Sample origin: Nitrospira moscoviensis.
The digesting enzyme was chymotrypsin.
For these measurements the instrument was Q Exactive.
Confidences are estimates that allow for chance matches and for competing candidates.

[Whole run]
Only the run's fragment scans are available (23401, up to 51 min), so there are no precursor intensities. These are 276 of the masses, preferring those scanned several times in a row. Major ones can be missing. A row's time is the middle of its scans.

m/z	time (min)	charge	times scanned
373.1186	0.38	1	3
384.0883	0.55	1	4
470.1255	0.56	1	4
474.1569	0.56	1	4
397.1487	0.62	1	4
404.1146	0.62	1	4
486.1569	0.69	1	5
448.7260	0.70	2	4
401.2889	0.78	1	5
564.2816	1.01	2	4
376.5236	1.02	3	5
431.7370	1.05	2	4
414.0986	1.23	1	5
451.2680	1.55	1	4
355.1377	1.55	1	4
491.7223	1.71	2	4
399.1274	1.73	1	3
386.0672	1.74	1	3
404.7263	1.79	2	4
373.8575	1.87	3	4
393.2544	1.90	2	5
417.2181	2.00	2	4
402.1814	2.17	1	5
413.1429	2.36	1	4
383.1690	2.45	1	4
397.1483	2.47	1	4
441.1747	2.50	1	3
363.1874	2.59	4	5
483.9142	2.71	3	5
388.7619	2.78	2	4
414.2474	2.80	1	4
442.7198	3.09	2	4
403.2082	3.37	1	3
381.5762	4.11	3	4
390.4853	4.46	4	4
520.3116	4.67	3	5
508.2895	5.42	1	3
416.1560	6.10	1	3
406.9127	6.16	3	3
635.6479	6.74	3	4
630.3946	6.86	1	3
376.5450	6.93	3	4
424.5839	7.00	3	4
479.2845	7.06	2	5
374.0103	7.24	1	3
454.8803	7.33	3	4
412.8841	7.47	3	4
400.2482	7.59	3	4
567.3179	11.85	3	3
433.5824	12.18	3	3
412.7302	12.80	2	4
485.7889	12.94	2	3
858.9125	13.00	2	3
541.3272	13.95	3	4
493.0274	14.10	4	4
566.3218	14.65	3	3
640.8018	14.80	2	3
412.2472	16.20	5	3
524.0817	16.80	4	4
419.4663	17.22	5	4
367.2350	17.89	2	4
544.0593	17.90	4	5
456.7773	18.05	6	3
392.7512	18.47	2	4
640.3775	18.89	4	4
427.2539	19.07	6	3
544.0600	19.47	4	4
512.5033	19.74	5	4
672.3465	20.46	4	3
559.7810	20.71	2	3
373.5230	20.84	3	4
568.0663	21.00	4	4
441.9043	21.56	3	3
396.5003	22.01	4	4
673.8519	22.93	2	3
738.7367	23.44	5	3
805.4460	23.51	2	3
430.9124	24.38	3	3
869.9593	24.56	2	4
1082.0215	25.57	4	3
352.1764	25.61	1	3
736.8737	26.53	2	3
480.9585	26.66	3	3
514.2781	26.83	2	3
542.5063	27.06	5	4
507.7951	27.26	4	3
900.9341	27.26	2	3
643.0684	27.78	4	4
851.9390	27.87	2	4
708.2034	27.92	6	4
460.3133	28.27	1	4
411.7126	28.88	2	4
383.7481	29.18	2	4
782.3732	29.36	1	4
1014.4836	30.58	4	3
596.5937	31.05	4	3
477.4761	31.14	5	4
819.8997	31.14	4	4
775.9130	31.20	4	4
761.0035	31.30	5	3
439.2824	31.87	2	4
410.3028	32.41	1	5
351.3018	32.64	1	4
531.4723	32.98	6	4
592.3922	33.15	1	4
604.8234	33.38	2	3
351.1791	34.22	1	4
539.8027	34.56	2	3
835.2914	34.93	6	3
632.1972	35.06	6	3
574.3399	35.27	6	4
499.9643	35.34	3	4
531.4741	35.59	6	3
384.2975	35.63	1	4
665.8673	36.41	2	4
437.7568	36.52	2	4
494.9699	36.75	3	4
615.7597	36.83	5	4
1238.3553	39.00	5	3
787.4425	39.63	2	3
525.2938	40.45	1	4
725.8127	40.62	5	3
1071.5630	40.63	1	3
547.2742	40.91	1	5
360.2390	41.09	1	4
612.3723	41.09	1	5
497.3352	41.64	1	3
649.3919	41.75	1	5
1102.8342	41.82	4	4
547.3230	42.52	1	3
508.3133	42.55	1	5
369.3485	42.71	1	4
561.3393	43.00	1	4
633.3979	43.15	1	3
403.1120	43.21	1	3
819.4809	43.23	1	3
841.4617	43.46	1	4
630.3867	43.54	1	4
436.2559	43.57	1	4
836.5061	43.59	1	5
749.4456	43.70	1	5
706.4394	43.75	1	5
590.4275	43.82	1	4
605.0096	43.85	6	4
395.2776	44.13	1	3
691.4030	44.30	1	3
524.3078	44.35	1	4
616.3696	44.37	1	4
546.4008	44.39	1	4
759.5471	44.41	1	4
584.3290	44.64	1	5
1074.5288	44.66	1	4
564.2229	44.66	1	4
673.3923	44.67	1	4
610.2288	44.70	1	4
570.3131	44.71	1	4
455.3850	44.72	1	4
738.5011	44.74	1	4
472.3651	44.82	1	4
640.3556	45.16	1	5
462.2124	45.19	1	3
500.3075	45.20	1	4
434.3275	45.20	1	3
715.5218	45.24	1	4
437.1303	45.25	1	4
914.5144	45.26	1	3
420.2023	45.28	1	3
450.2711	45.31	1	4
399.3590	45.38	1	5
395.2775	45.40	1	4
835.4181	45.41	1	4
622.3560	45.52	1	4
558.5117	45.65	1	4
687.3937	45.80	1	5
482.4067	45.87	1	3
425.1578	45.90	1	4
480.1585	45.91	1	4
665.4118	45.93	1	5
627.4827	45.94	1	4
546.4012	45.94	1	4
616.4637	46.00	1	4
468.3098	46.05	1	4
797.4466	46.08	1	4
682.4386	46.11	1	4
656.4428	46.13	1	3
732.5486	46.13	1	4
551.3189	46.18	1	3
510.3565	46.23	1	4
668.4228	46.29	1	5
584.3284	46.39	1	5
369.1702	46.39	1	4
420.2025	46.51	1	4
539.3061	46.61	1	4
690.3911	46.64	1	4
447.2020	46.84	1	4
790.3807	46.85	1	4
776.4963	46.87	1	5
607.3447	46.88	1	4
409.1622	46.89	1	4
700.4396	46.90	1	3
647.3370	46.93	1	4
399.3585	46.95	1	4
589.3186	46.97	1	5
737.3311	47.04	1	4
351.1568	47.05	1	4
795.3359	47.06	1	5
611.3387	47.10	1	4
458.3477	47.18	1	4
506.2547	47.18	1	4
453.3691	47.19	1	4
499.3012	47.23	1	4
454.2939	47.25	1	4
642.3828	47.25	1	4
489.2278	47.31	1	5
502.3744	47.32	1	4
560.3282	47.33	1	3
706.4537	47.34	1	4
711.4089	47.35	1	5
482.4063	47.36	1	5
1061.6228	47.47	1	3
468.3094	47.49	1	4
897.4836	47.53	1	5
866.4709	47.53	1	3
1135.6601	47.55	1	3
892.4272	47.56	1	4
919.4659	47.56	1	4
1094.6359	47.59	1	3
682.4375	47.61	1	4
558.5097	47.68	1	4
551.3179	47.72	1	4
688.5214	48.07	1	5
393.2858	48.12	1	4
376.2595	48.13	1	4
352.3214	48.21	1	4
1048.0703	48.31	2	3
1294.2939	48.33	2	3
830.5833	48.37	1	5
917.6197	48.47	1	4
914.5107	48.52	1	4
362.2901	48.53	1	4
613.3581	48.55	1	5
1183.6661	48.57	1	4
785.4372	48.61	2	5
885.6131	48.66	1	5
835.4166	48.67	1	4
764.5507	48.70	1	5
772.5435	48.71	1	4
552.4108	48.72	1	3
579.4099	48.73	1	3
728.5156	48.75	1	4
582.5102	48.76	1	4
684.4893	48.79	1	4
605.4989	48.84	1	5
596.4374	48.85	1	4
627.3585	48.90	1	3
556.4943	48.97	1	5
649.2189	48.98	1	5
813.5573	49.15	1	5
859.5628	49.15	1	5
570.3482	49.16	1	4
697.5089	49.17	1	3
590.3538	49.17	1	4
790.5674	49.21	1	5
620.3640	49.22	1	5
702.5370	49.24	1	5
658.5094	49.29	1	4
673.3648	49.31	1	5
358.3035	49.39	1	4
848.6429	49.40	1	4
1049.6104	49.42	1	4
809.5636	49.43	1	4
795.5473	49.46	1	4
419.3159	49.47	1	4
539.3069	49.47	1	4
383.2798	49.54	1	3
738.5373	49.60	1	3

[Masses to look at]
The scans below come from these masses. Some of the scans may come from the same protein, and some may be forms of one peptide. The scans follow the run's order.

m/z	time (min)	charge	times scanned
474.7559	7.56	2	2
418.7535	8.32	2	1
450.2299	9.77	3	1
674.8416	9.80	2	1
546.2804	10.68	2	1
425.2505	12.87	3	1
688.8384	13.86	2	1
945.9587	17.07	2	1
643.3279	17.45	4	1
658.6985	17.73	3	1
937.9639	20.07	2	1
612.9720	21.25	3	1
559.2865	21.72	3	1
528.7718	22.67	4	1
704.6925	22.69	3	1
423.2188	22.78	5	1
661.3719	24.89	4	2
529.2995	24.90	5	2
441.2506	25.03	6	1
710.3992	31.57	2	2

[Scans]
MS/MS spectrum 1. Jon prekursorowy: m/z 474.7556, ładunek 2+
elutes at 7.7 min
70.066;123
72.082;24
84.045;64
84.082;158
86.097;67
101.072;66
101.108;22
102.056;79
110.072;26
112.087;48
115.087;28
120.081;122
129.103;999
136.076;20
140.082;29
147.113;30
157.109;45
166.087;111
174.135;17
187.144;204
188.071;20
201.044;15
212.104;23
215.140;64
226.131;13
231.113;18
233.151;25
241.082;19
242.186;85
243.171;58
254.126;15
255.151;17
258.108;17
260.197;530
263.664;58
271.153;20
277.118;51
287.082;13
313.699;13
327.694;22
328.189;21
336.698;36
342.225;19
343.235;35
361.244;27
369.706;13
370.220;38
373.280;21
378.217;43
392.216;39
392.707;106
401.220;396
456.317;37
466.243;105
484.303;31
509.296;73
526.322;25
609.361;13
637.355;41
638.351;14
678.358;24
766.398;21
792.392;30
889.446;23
Matched peaks: 72.082 imm V, 84.045 imm E-H2O, 101.072 imm Q, 102.056 imm E, 112.087 imm R-NH3, 120.081 imm F, 166.087 y1, 254.126 b2-NH3, 255.151 b4-NH3(2+), 263.664 b4(2+), 271.153 b2, 277.118 y2-H2O, 327.694 b5(2+), 342.225 a3, 370.220 b3, 392.216 b6(2+), 466.243 p-NH3(2+), 509.296 b4-NH3, 526.322 b4, 637.355 b5-NH3, 678.358 y5, 766.398 b6-NH3
Shortlist:
- RNVRQEF (confidence 99%)

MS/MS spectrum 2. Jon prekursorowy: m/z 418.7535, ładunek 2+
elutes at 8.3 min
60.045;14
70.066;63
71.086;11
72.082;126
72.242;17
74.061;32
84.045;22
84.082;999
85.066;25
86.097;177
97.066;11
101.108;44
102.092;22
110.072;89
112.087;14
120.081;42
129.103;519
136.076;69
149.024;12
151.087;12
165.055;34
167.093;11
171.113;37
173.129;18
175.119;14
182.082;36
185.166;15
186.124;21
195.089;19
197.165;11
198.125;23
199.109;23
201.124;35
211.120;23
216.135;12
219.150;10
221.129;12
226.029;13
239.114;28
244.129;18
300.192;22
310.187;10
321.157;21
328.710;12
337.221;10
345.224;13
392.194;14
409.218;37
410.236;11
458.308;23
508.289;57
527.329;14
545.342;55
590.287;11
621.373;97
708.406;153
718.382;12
Matched peaks: 60.045 imm S, 72.082 imm V, 84.082 imm K-NH3, 86.097 imm L/I, 101.108 a1, 112.087 imm R-NH3, 136.076 imm Y, 182.082 y1, 198.125 b2-H2O, 199.109 b2-NH3, 216.135 b2, 300.192 int(SLV), 321.157 y2-NH3, 392.194 y3-NH3, 409.218 y3, 410.236 p-NH3(2+), 508.289 y4, 621.373 y5, 708.406 y6
Shortlist:
- KSLVARY (confidence 99%)

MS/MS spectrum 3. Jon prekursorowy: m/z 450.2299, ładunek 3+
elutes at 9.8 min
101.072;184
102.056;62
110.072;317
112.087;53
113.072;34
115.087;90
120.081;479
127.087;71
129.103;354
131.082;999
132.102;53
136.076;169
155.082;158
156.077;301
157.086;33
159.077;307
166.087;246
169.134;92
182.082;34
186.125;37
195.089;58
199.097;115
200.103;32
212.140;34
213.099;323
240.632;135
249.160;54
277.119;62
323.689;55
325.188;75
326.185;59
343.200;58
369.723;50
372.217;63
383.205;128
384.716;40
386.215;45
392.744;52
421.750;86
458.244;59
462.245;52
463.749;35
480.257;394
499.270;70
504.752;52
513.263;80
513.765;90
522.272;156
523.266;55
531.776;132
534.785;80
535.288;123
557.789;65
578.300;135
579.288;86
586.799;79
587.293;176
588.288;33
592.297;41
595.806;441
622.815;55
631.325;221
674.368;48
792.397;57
Compared with scan 1, this peptide measures about 400.17 Da heavier. Shared peaks include that scan's y1. Moved by the same mass, divided by the ion's charge: scan 1's b4(2+) to 463.749 (b8(2+) here), b6(2+) to 592.297 (b10(2+) here).
Matched peaks: 101.072 imm Q, 102.056 imm E, 112.087 imm R-NH3, 120.081 imm F, 131.082 a2, 159.077 b2, 166.087 y1, 200.103 int(AQ), 277.119 y2-H2O, 463.749 b8(2+), 523.266 y8-NH3(2+), 531.776 y8(2+), 579.288 y4, 586.799 y9-H2O(2+), 587.293 y9-NH3(2+), 592.297 b10(2+), 595.806 y9(2+), 622.815 y10-NH3(2+), 631.325 y10(2+), 792.397 y6
Shortlist:
- SAQNRNVRQEF (confidence 99%)

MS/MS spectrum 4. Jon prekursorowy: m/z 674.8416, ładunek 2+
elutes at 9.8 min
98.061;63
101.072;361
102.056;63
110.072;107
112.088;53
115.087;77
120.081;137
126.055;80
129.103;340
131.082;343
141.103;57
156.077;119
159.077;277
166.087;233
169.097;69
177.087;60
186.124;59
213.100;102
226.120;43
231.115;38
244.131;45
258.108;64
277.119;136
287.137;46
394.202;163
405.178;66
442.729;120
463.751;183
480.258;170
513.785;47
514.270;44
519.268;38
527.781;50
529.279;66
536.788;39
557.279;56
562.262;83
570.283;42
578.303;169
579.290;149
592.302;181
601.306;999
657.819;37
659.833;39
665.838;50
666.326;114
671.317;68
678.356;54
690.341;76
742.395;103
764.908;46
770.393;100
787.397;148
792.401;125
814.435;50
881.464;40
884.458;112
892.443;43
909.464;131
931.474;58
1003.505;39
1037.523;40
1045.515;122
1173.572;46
The same neutral mass as scan 3, at another charge and at about the same time. Shared peaks include scan 3's b2, b8(2+), b10(2+), y1, y4 and y6.
Matched peaks: 101.072 imm Q, 102.056 imm E, 112.088 imm R-NH3, 120.081 imm F, 131.082 a2, 159.077 b2, 166.087 y1, 277.119 y2-H2O, 287.137 b3, 405.178 y3-H2O, 463.751 b8(2+), 519.268 b9-NH3(2+), 527.781 b9(2+), 557.279 b5, 562.262 y4-NH3, 579.290 y4, 592.302 b10(2+), 665.838 p-H2O(2+), 666.326 p-NH3(2+), 671.317 b6, 678.356 y5, 742.395 a7, 770.393 b7, 792.401 y6, 909.464 b8-NH3, 931.474 y7-NH3, 1037.523 b9-NH3, 1045.515 y8-NH3, 1173.572 y9-NH3
Shortlist:
- SAQNRNVRQEF (confidence 99%)

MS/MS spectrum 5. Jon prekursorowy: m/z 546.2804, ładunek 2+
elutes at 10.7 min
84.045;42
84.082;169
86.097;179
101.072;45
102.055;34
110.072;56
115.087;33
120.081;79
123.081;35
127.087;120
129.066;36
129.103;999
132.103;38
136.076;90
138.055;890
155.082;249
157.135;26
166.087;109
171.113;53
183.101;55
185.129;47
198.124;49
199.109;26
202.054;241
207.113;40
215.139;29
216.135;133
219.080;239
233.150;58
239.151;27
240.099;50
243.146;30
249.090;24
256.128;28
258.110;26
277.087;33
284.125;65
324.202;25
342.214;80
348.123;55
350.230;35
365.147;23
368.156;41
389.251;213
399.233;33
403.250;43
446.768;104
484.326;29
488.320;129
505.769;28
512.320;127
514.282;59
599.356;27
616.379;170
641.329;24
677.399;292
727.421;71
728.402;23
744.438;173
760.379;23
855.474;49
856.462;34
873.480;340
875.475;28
Matched peaks: 84.045 imm E-H2O, 86.097 imm L/I, 101.072 imm Q, 102.055 imm E, 132.103 y1, 155.082 b2-CH4SO, 215.139 y2-H2O, 219.080 b2, 233.150 y2, 284.125 b3-CH4SO, 348.123 b3, 389.251 y3, 488.320 y4, 514.282 p-CH4SO(2+), 599.356 y5-NH3, 616.379 y5, 744.438 y6, 855.474 y7-H2O, 856.462 y7-NH3, 873.480 y7
Shortlist:
- AM[Oxidation]EQQVRTL (confidence 99%)

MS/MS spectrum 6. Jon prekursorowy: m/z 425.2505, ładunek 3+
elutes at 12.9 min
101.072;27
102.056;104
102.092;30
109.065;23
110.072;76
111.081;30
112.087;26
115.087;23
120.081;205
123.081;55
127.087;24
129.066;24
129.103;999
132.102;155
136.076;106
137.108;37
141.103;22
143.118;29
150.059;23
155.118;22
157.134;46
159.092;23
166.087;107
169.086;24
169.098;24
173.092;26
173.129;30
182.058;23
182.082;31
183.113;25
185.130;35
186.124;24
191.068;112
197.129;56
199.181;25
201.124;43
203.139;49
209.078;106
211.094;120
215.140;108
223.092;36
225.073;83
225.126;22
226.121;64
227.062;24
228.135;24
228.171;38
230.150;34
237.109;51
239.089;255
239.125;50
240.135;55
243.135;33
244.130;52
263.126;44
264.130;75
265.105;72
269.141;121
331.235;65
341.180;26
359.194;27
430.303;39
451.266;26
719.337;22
Matched peaks: 102.056 imm E, 132.102 y1, 185.130 y2-H2O, 203.139 y2, 230.150 b2, 331.235 y3, 341.180 b3-H2O, 359.194 b3, 430.303 y4
Shortlist:
- TKELEDKVKAL (confidence 90%)

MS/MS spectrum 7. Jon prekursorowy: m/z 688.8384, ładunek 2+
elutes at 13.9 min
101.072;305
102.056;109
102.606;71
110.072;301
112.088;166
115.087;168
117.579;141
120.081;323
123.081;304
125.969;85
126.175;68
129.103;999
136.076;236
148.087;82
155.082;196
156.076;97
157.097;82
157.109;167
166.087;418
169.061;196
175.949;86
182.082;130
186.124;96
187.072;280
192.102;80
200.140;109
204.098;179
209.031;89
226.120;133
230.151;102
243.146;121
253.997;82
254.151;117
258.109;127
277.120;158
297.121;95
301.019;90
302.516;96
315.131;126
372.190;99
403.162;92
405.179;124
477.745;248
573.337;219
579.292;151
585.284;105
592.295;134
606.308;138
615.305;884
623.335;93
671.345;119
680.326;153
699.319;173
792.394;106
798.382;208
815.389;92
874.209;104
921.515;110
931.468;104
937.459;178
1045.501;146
Against scan 4, the neutral mass is about 27.99 Da heavier. Recurring here: scan 4's y1, y4 and y6. Shifted by that mass: scan 4's b2 to 187.072, b3 to 315.131, b5 to 585.284, b6 to 699.319, b7 to 798.382.
Matched peaks: 101.072 imm Q, 102.056 imm E, 112.088 imm R-NH3, 120.081 imm F, 166.087 y1, 169.061 b2-H2O, 187.072 b2, 277.120 y2-H2O, 297.121 b3-H2O, 315.131 b3, 405.179 y3-H2O, 477.745 b8(2+), 579.292 y4, 585.284 b5, 606.308 b10(2+), 680.326 p-NH3(2+), 699.319 b6, 792.394 y6, 798.382 b7, 931.468 y7-NH3, 937.459 b8-NH3, 1045.501 y8-NH3
Shortlist:
- [Formyl]-SAQNRNVRQEF (confidence 90%)

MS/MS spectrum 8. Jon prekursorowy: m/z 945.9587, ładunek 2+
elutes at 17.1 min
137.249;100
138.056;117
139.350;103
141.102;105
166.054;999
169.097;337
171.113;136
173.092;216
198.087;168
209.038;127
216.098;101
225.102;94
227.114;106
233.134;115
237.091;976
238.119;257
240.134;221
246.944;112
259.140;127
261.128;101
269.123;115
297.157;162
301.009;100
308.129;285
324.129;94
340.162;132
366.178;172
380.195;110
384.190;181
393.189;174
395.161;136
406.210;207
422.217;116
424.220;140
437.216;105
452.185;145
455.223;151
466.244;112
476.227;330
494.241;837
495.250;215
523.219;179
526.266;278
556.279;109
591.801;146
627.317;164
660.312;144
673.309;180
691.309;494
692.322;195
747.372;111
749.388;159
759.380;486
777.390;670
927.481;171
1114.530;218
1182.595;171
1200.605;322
Matched peaks: 141.102 int(AP-CO), 166.054 y1, 169.097 int(AP), 171.113 a2, 173.092 y2-CH4SO, 198.087 int(AGS-H2O), 216.098 int(AGS), 237.091 y2, 240.134 int(APA), 297.157 int(PAAG), 308.129 y3, 384.190 int(PAAGS), 393.189 int(PSHA), 395.161 y4, 424.220 int(PAPSA), 452.185 y5, 455.223 int(PAAGSA), 466.244 a5, 476.227 b5-H2O, 494.241 b5, 523.219 y6, 556.279 b12-H2O(2+), 591.801 b13-H2O(2+), 627.317 y8-CH4SO, 660.312 b7-H2O, 673.309 y8-H2O, 691.309 y8, 759.380 b8-H2O, 777.390 b8, 927.481 b10-H2O, 1114.530 y13, 1182.595 b13-H2O, 1200.605 b13
Shortlist:
- TPSHAPSVPAPSAPAAGSAAM[Oxidation] (confidence 90%)

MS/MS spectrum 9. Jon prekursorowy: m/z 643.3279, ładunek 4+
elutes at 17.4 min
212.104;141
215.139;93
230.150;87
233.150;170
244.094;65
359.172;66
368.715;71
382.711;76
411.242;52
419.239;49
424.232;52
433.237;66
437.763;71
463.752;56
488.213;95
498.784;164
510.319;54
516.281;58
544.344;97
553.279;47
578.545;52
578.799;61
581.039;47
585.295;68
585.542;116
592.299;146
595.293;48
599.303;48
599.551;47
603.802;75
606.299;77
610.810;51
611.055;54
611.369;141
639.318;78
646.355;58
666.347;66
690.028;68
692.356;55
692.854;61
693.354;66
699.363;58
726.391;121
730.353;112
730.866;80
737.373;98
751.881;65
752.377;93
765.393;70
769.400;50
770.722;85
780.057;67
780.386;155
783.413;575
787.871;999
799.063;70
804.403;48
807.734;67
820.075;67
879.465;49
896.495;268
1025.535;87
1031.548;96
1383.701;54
Matched peaks: 215.139 y2-H2O, 233.150 y2, 463.752 b8(2+), 498.784 y8(2+), 592.299 b10(2+), 595.293 y5-H2O, 730.353 b12(2+), 752.377 b7-H2O, 769.400 y6, 780.057 b19(3+), 780.386 b19(3+) isotope, 787.871 b13(2+), 879.465 y7-H2O
Shortlist:
- SAQNRNVRQEFEDVKRHNETL (confidence 90%)

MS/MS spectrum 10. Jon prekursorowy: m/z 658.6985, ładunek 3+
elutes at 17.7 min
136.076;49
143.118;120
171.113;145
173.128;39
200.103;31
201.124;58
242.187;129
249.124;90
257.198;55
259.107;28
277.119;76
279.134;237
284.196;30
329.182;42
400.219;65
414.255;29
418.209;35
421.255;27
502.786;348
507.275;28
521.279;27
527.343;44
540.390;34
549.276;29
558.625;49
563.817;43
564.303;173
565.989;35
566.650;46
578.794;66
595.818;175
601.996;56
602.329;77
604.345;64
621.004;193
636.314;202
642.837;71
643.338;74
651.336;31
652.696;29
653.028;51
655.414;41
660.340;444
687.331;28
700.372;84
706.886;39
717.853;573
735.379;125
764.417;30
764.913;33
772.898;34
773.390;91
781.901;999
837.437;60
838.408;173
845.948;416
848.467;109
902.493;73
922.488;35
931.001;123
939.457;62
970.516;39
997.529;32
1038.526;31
Matched peaks: 136.076 imm Y, 143.118 a2, 171.113 b2, 242.187 int(LK), 257.198 int(KK), 279.134 y2, 284.196 b3, 418.209 y3-NH3, 502.786 y8(2+), 540.390 b5, 549.276 y4, 563.817 b10(2+), 564.303 y14(3+), 595.818 y10(2+), 601.996 y15(3+), 602.329 y15(3+) isotope, 621.004 y16(3+), 636.314 y5, 651.336 y11-H2O(2+), 652.696 p-H2O(3+), 653.028 p-NH3(3+), 655.414 b6, 660.340 y11(2+), 717.853 y12(2+), 735.379 y6, 772.898 y13-H2O(2+), 773.390 y13-NH3(2+), 781.901 y13(2+), 837.437 y14-NH3(2+), 845.948 y14(2+), 848.467 y7, 902.493 y15(2+), 922.488 y16-NH3(2+), 931.001 y16(2+), 970.516 b9
Shortlist:
- LGLKKDEADRIVSNRPY (confidence 99%)

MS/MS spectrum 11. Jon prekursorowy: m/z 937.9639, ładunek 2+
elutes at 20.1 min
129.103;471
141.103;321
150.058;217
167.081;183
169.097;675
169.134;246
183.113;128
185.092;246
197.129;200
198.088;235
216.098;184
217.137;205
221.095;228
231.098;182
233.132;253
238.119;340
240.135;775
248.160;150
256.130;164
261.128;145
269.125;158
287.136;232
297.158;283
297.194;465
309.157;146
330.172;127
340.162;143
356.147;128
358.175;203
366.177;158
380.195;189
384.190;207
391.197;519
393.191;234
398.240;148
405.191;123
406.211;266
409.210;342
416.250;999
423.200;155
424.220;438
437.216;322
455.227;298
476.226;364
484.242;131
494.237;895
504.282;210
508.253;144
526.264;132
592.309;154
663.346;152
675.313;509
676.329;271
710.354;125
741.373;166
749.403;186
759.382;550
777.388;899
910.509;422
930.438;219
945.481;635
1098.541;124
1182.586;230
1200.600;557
Compared with scan 8, this peptide measures about 15.99 Da lighter. Recurring here: that scan's b5, b8 and b13. Moved by the same mass: that scan's y1 to 150.058, y2 to 221.095, y8 to 675.313.
Matched peaks: 150.058 y1, 198.088 int(AGS-H2O), 216.098 int(AGS), 221.095 y2, 238.119 int(APS-H2O), 240.135 int(APA), 256.130 int(APS), 287.136 int(AAGS), 297.158 int(PAAG), 384.190 int(PAAGS), 393.191 int(PSHA), 405.191 b4-H2O, 423.200 b4, 424.220 int(PAPSA), 455.227 int(PAAGSA), 476.226 b5-H2O, 494.237 b5, 675.313 y8, 759.382 b8-H2O, 777.388 b8, 930.438 y11, 945.481 b10, 1182.586 b13-H2O, 1200.600 b13
Shortlist:
- TPSHAPSVPAPSAPAAGSAAM (confidence 90%)

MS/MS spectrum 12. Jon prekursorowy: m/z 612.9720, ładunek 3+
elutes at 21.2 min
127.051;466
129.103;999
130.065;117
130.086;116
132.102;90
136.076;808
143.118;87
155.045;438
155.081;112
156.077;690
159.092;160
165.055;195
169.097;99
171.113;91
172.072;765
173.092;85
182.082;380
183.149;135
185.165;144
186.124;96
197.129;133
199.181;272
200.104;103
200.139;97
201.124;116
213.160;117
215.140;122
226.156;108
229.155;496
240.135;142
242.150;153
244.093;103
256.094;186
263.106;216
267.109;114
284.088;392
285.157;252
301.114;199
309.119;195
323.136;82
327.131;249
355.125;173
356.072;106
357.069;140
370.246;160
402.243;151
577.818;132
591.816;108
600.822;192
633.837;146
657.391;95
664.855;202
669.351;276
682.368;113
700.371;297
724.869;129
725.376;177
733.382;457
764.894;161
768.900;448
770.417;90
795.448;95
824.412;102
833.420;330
Matched peaks: 155.045 b2-NH3, 156.077 y1, 172.072 b2, 267.109 y2-H2O, 284.088 b3-NH3, 301.114 b3, 355.125 b4-NH3, 633.837 y10(2+), 669.351 y11(2+), 682.368 y5, 724.869 y12-NH3(2+), 725.376 y12-NH3(2+) isotope, 733.382 y12(2+), 768.900 y13(2+), 795.448 y6, 824.412 y14-H2O(2+), 833.420 y14(2+)
Shortlist:
- GNEAQAARDELQRIEH (confidence 99%)

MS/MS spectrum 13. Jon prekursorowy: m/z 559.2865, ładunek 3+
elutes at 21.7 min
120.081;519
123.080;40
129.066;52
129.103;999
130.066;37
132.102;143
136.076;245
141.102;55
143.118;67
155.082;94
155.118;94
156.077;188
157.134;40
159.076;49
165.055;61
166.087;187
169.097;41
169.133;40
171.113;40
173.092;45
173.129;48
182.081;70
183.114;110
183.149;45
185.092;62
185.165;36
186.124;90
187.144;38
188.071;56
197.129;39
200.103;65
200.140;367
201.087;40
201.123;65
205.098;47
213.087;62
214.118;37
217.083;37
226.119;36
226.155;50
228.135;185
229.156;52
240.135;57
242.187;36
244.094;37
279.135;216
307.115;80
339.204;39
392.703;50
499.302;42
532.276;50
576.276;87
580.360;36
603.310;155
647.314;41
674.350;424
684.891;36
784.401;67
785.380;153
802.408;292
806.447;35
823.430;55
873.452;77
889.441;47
Matched peaks: 120.081 imm F, 132.102 y1, 200.140 a2, 228.135 b2, 339.204 b3-NH3, 392.703 y7-H2O(2+), 532.276 y4, 603.310 y5, 784.401 y7-H2O, 802.408 y7, 873.452 y8
Shortlist:
- NLKFGNEAQAARDEL (confidence 99%)

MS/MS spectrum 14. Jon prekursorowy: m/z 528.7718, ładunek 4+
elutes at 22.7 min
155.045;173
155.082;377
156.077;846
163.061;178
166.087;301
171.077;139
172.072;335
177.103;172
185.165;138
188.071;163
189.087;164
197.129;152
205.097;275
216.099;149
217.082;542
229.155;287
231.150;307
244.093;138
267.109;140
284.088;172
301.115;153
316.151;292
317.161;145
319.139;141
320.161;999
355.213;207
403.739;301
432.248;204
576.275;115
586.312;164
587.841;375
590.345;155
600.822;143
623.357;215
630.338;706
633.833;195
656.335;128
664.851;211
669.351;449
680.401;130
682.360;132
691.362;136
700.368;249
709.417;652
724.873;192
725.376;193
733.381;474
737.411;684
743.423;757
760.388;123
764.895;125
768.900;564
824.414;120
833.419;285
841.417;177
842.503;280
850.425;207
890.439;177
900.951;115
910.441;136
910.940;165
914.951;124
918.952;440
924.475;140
Compared with scan 12, this peptide measures about 275.16 Da heavier. The peaks in common include scan 12's y1, y5, y10(2+), y11(2+), y12(2+), y13(2+) and y14(2+). Shifted by that mass: that scan's b3 to 576.275 (b5 here).
Matched peaks: 156.077 y1, 267.109 y2-H2O, 301.115 int(GNE), 319.139 int(FGN), 576.275 b5, 633.833 y10(2+), 669.351 y11(2+), 682.360 y5, 724.873 y12-NH3(2+), 725.376 y12-NH3(2+) isotope, 733.381 y12(2+), 760.388 y13-NH3(2+), 768.900 y13(2+), 824.414 y14-H2O(2+), 833.419 y14(2+), 890.439 y15(2+), 910.441 y16-NH3(2+), 910.940 y16-NH3(2+) isotope, 918.952 y16(2+)
Shortlist:
- KFGNEAQAARDELQRIEH (confidence 99%)

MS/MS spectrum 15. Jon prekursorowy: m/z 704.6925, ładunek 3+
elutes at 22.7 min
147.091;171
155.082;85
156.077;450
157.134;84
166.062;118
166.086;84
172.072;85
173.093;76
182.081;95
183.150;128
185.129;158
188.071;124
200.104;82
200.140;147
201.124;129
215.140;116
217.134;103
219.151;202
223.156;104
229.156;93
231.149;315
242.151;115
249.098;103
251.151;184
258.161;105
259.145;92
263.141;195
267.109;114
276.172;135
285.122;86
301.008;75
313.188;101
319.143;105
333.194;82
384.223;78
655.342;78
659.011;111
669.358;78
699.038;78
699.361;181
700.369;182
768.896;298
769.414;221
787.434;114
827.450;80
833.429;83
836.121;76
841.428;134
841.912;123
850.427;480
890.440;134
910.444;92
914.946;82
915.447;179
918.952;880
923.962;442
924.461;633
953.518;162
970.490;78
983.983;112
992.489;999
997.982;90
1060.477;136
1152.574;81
The same neutral mass as scan 14, in a different charge state and at about the same time. Shared peaks include that scan's y1, y11(2+), y13(2+), y14(2+), y15(2+) and y16(2+).
Matched peaks: 156.077 y1, 258.161 b2-H2O, 259.145 b2-NH3, 267.109 y2-H2O, 276.172 b2, 285.122 y2, 319.143 int(FGN), 333.194 b3, 669.358 y11(2+), 768.896 y13(2+), 833.429 y14(2+), 890.440 y15(2+), 910.444 y16-NH3(2+), 918.952 y16(2+), 970.490 b17-NH3(2+), 983.983 y17-NH3(2+), 992.489 y17(2+)
Shortlist:
- KFGNEAQAARDELQRIEH (confidence 90%)

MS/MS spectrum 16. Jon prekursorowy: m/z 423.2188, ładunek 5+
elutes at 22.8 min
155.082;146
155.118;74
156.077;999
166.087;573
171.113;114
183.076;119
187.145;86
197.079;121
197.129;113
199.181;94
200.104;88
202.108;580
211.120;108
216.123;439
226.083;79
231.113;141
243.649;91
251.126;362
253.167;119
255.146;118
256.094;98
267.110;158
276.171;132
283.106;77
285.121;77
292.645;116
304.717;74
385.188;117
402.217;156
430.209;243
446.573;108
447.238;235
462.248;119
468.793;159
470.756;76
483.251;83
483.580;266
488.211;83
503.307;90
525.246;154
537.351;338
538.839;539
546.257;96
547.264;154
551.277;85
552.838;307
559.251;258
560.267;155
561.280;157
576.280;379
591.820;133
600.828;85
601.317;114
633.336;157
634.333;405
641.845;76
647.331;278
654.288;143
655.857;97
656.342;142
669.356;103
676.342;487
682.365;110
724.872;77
The same neutral mass as scan 14, in a different charge state and at about the same time. Shared peaks include scan 14's b5, y1, y5 and y11(2+).
Matched peaks: 156.077 y1, 267.110 y2-H2O, 276.171 b2, 285.121 y2, 430.209 b4-NH3, 446.573 y11(3+), 447.238 b4, 559.251 b5-NH3, 576.280 b5, 669.356 y11(2+), 682.365 y5, 724.872 y12-NH3(2+)
Shortlist:
- KFGNEAQAARDELQRIEH (confidence 90%)

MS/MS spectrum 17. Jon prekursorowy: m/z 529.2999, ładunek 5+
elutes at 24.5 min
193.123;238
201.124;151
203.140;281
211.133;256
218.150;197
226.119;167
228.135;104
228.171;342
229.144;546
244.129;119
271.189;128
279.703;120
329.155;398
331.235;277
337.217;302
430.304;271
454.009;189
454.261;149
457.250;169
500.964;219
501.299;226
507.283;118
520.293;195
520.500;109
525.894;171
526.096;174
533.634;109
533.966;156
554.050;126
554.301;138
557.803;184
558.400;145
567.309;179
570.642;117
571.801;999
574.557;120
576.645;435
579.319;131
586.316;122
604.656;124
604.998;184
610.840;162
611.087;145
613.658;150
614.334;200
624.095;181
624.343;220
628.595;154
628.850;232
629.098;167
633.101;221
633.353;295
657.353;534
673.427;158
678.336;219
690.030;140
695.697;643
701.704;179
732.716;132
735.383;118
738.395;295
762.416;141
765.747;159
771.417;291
Compared with scan 6, this peptide measures about 1368.73 Da heavier. Recurring here: scan 6's y2, y3 and y4.
Matched peaks: 203.140 y2, 228.171 int(KV), 244.129 int(DK), 271.189 y5-NH3(2+), 279.703 y5(2+), 329.155 b3, 331.235 y3, 337.217 y6(2+), 430.304 y4, 457.250 b4, 500.964 y13(3+), 501.299 y13(3+) isotope, 507.283 b9(2+), 525.894 p-NH3(5+), 526.096 p-NH3(5+) isotope, 533.634 b14(3+), 533.966 b14(3+) isotope, 558.400 y5, 571.801 b10(2+), 576.645 b15(3+), 614.334 b16(3+), 657.353 b17(3+), 673.427 y6, 695.697 b18(3+), 738.395 b19(3+), 771.417 b20(3+)
Shortlist:
- GRDKERGTIEARTKELEDKVKAL (confidence 99%)

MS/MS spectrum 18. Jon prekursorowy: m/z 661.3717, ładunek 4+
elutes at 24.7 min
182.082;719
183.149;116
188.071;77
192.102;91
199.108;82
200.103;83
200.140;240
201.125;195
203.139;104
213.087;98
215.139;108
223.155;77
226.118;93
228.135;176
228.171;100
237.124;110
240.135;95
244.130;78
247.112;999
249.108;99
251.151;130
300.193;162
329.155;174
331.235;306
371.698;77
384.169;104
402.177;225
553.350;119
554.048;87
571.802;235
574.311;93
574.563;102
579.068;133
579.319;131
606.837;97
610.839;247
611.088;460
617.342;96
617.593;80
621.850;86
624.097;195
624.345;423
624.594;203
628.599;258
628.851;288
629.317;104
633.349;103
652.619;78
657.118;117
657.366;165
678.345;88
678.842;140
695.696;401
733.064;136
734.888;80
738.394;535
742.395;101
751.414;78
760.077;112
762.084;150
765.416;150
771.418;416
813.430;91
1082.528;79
The same neutral mass as scan 17, at another charge and at about the same time. Shared peaks include scan 17's b3, b10(2+), b18(3+), b19(3+), b20(3+), y2 and y3.
Matched peaks: 203.139 y2, 329.155 b3, 331.235 y3, 371.698 b6(2+), 571.802 b10(2+), 657.118 p-NH3(4+), 657.366 p-NH3(4+) isotope, 695.696 b18(3+), 738.394 b19(3+), 742.395 b6, 771.418 b20(3+)
Shortlist:
- GRDKERGTIEARTKELEDKVKAL (confidence 85%)

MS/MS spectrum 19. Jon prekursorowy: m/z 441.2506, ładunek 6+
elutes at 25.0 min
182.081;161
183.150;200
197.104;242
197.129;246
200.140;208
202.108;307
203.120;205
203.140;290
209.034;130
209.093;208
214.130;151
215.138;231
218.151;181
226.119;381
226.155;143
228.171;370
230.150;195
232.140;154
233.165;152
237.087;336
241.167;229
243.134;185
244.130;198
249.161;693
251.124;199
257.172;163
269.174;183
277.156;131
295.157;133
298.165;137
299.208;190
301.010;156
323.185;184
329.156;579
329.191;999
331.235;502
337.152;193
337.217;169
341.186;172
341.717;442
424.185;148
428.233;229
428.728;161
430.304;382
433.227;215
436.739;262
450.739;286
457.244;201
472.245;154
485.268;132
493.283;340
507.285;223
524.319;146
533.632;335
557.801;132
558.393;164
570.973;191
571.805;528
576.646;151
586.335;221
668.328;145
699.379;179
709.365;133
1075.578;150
Same neutral mass as scan 18, at another charge and at about the same time. Shared peaks include that scan's b3, b10(2+), y2 and y3.
Matched peaks: 197.104 b2-NH3, 203.140 y2, 214.130 b2, 299.208 int(VKA), 329.156 b3, 331.235 y3, 337.217 y6(2+), 430.304 y4, 450.739 b8(2+), 472.245 int(EDKV), 507.285 b9(2+), 533.632 b14(3+), 558.393 y5, 571.805 b10(2+), 576.646 b15(3+)
Shortlist:
- GRDKERGTIEARTKELEDKVKAL (confidence 99%)

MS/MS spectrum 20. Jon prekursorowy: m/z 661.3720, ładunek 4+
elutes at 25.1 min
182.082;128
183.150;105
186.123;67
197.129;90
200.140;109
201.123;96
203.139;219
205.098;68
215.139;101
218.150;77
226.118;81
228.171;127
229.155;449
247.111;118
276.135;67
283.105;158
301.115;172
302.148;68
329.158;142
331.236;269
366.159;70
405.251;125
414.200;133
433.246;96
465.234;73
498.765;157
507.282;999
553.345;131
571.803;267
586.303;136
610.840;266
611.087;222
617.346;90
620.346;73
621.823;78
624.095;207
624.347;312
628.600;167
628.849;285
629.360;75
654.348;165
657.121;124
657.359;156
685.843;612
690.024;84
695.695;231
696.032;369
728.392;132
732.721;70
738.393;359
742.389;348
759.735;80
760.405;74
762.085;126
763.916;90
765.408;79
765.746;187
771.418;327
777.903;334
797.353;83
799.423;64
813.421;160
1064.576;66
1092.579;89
The same neutral mass as scan 19, at another charge and at about the same time. The peaks in common include that scan's b3, b9(2+), b10(2+), y2 and y3.
Matched peaks: 203.139 y2, 329.158 b3, 331.236 y3, 498.765 b9-NH3(2+), 507.282 b9(2+), 571.803 b10(2+), 586.303 b5, 657.121 p-NH3(4+), 657.359 b17(3+), 695.695 b18(3+), 696.032 b18(3+) isotope, 738.393 b19(3+), 742.389 b6, 771.418 b20(3+), 799.423 b7
Shortlist:
- GRDKERGTIEARTKELEDKVKAL (confidence 99%)

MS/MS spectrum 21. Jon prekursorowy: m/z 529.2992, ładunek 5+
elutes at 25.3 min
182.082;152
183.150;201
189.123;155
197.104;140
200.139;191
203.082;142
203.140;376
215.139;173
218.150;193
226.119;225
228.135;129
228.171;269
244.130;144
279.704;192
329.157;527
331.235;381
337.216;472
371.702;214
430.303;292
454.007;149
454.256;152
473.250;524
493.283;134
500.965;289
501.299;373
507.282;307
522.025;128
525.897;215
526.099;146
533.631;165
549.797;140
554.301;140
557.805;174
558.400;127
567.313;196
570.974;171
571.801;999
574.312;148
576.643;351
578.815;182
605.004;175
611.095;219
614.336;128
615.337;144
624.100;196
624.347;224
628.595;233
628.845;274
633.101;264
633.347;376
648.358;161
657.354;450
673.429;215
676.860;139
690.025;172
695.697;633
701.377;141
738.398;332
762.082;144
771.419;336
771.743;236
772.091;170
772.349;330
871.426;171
The same neutral mass as scan 19, in a different charge state and at about the same time. Shared peaks include that scan's b10(2+), b14(3+), b15(3+), y2, y3, y4, y5 and y6(2+).
Matched peaks: 197.104 b2-NH3, 200.139 int(KA), 203.140 y2, 215.139 int(TI), 228.171 int(KV), 244.130 int(DK), 279.704 y5(2+), 329.157 b3, 331.235 y3, 337.216 y6(2+), 371.702 b6(2+), 430.303 y4, 500.965 y13(3+), 501.299 y13(3+) isotope, 507.282 b9(2+), 525.897 p-NH3(5+), 526.099 p-NH3(5+) isotope, 533.631 b14(3+), 558.400 y5, 571.801 b10(2+), 576.643 b15(3+), 614.336 b16(3+), 657.354 b17(3+), 673.429 y6, 676.860 b12-NH3(2+), 695.697 b18(3+), 738.398 b19(3+), 771.419 b20(3+)
Shortlist:
- GRDKERGTIEARTKELEDKVKAL (confidence 99%)

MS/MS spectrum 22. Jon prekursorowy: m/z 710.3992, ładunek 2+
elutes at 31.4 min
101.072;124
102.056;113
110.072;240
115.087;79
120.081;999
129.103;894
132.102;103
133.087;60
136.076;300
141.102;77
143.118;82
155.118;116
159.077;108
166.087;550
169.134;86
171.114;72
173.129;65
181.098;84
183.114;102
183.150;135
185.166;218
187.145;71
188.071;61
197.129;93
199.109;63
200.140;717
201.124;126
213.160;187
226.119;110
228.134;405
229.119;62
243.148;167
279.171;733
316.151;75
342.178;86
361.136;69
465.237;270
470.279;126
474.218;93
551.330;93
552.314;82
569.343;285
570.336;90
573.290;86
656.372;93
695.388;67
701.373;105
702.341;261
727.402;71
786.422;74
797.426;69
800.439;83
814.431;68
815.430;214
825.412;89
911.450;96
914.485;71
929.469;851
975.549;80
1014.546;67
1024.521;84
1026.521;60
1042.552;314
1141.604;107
Matched peaks: 120.081 imm F, 159.077 int(SA), 166.087 y1, 185.166 int(LV-CO), 200.140 a2, 201.124 int(DL-CO), 213.160 int(LV), 228.134 b2, 229.119 int(DL), 279.171 y2, 316.151 int(SDL), 342.178 b3, 361.136 int(SASD), 465.237 b9(2+), 551.330 b5-H2O, 552.314 b5-NH3, 569.343 b5, 656.372 b6, 727.402 b7, 911.450 b9-H2O, 929.469 b9, 1042.552 b10
Shortlist:
- NINKVSASDLVLF (confidence 99%)

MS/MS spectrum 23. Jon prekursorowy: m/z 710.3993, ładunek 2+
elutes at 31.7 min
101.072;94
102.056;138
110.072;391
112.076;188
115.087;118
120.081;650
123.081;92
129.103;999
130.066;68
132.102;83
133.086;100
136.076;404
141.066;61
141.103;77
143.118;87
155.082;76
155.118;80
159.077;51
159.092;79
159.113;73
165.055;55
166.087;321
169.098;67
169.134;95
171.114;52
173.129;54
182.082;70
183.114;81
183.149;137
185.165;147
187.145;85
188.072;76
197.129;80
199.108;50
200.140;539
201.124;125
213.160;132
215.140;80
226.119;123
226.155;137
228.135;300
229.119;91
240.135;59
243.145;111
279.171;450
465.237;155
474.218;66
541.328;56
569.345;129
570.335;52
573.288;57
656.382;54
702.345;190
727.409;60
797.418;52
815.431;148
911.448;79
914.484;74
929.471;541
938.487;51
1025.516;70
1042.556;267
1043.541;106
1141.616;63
Same precursor as scan 22 and at about the same time. The peaks in common include that scan's b5, b6, b7, b9, b9(2+), b10, y1 and y2.
Matched peaks: 120.081 imm F, 166.087 y1, 200.140 a2, 228.135 b2, 279.171 y2, 465.237 b9(2+), 569.345 b5, 656.382 b6, 727.409 b7, 797.418 b8-NH3, 911.448 b9-H2O, 929.471 b9, 1025.516 b10-NH3, 1042.556 b10, 1141.616 b11
Shortlist:
- NINKVSASDLVLF (confidence 99%)

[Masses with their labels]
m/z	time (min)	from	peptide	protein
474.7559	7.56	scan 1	RNVRQEF	Uncharacterized protein (A0A0K2G8V4)
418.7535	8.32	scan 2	KSLVARY	Uncharacterized protein (A0A0K2G8V4)
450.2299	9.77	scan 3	SAQNRNVRQEF	Uncharacterized protein (A0A0K2G8V4)
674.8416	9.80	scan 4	SAQNRNVRQEF	Uncharacterized protein (A0A0K2G8V4)
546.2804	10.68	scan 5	AM[Oxidation]EQQVRTL	Uncharacterized protein (A0A0K2G8V4)
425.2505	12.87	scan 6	TKELEDKVKAL	Uncharacterized protein (A0A0K2G8V4)
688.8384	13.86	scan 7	[Formyl]-SAQNRNVRQEF	Uncharacterized protein (A0A0K2G8V4)
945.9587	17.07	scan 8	TPSHAPSVPAPSAPAAGSAAM[Oxidation]	Uncharacterized protein (A0A0K2G8V4)
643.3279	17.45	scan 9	SAQNRNVRQEFEDVKRHNETL	Uncharacterized protein (A0A0K2G8V4)
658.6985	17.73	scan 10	LGLKKDEADRIVSNRPY	Uncharacterized protein (A0A0K2G8V4)
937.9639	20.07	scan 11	TPSHAPSVPAPSAPAAGSAAM	Uncharacterized protein (A0A0K2G8V4)
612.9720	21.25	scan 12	GNEAQAARDELQRIEH	Uncharacterized protein (A0A0K2G8V4)
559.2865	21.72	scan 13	NLKFGNEAQAARDEL	Uncharacterized protein (A0A0K2G8V4)
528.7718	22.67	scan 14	KFGNEAQAARDELQRIEH	Uncharacterized protein (A0A0K2G8V4)
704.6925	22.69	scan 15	KFGNEAQAARDELQRIEH	Uncharacterized protein (A0A0K2G8V4)
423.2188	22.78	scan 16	KFGNEAQAARDELQRIEH	Uncharacterized protein (A0A0K2G8V4)
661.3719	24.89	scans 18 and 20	GRDKERGTIEARTKELEDKVKAL	Uncharacterized protein (A0A0K2G8V4)
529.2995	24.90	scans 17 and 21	GRDKERGTIEARTKELEDKVKAL	Uncharacterized protein (A0A0K2G8V4)
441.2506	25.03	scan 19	GRDKERGTIEARTKELEDKVKAL	Uncharacterized protein (A0A0K2G8V4)
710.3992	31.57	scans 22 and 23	NINKVSASDLVLF	Uncharacterized protein (A0A0K2G8V4)

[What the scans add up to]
- Scans 1, 2, 3, 4, 5, 6, 7, 8, 9, 10, 11, 12, 13, 14, 15, 16, 17, 18, 19, 20, 21, 22 and 23: 13 peptides of Uncharacterized protein (NITMOv2_0954, A0A0K2G8V4). These scans cover residues 48-56, 60-130 and 151-201 of its 229 residues.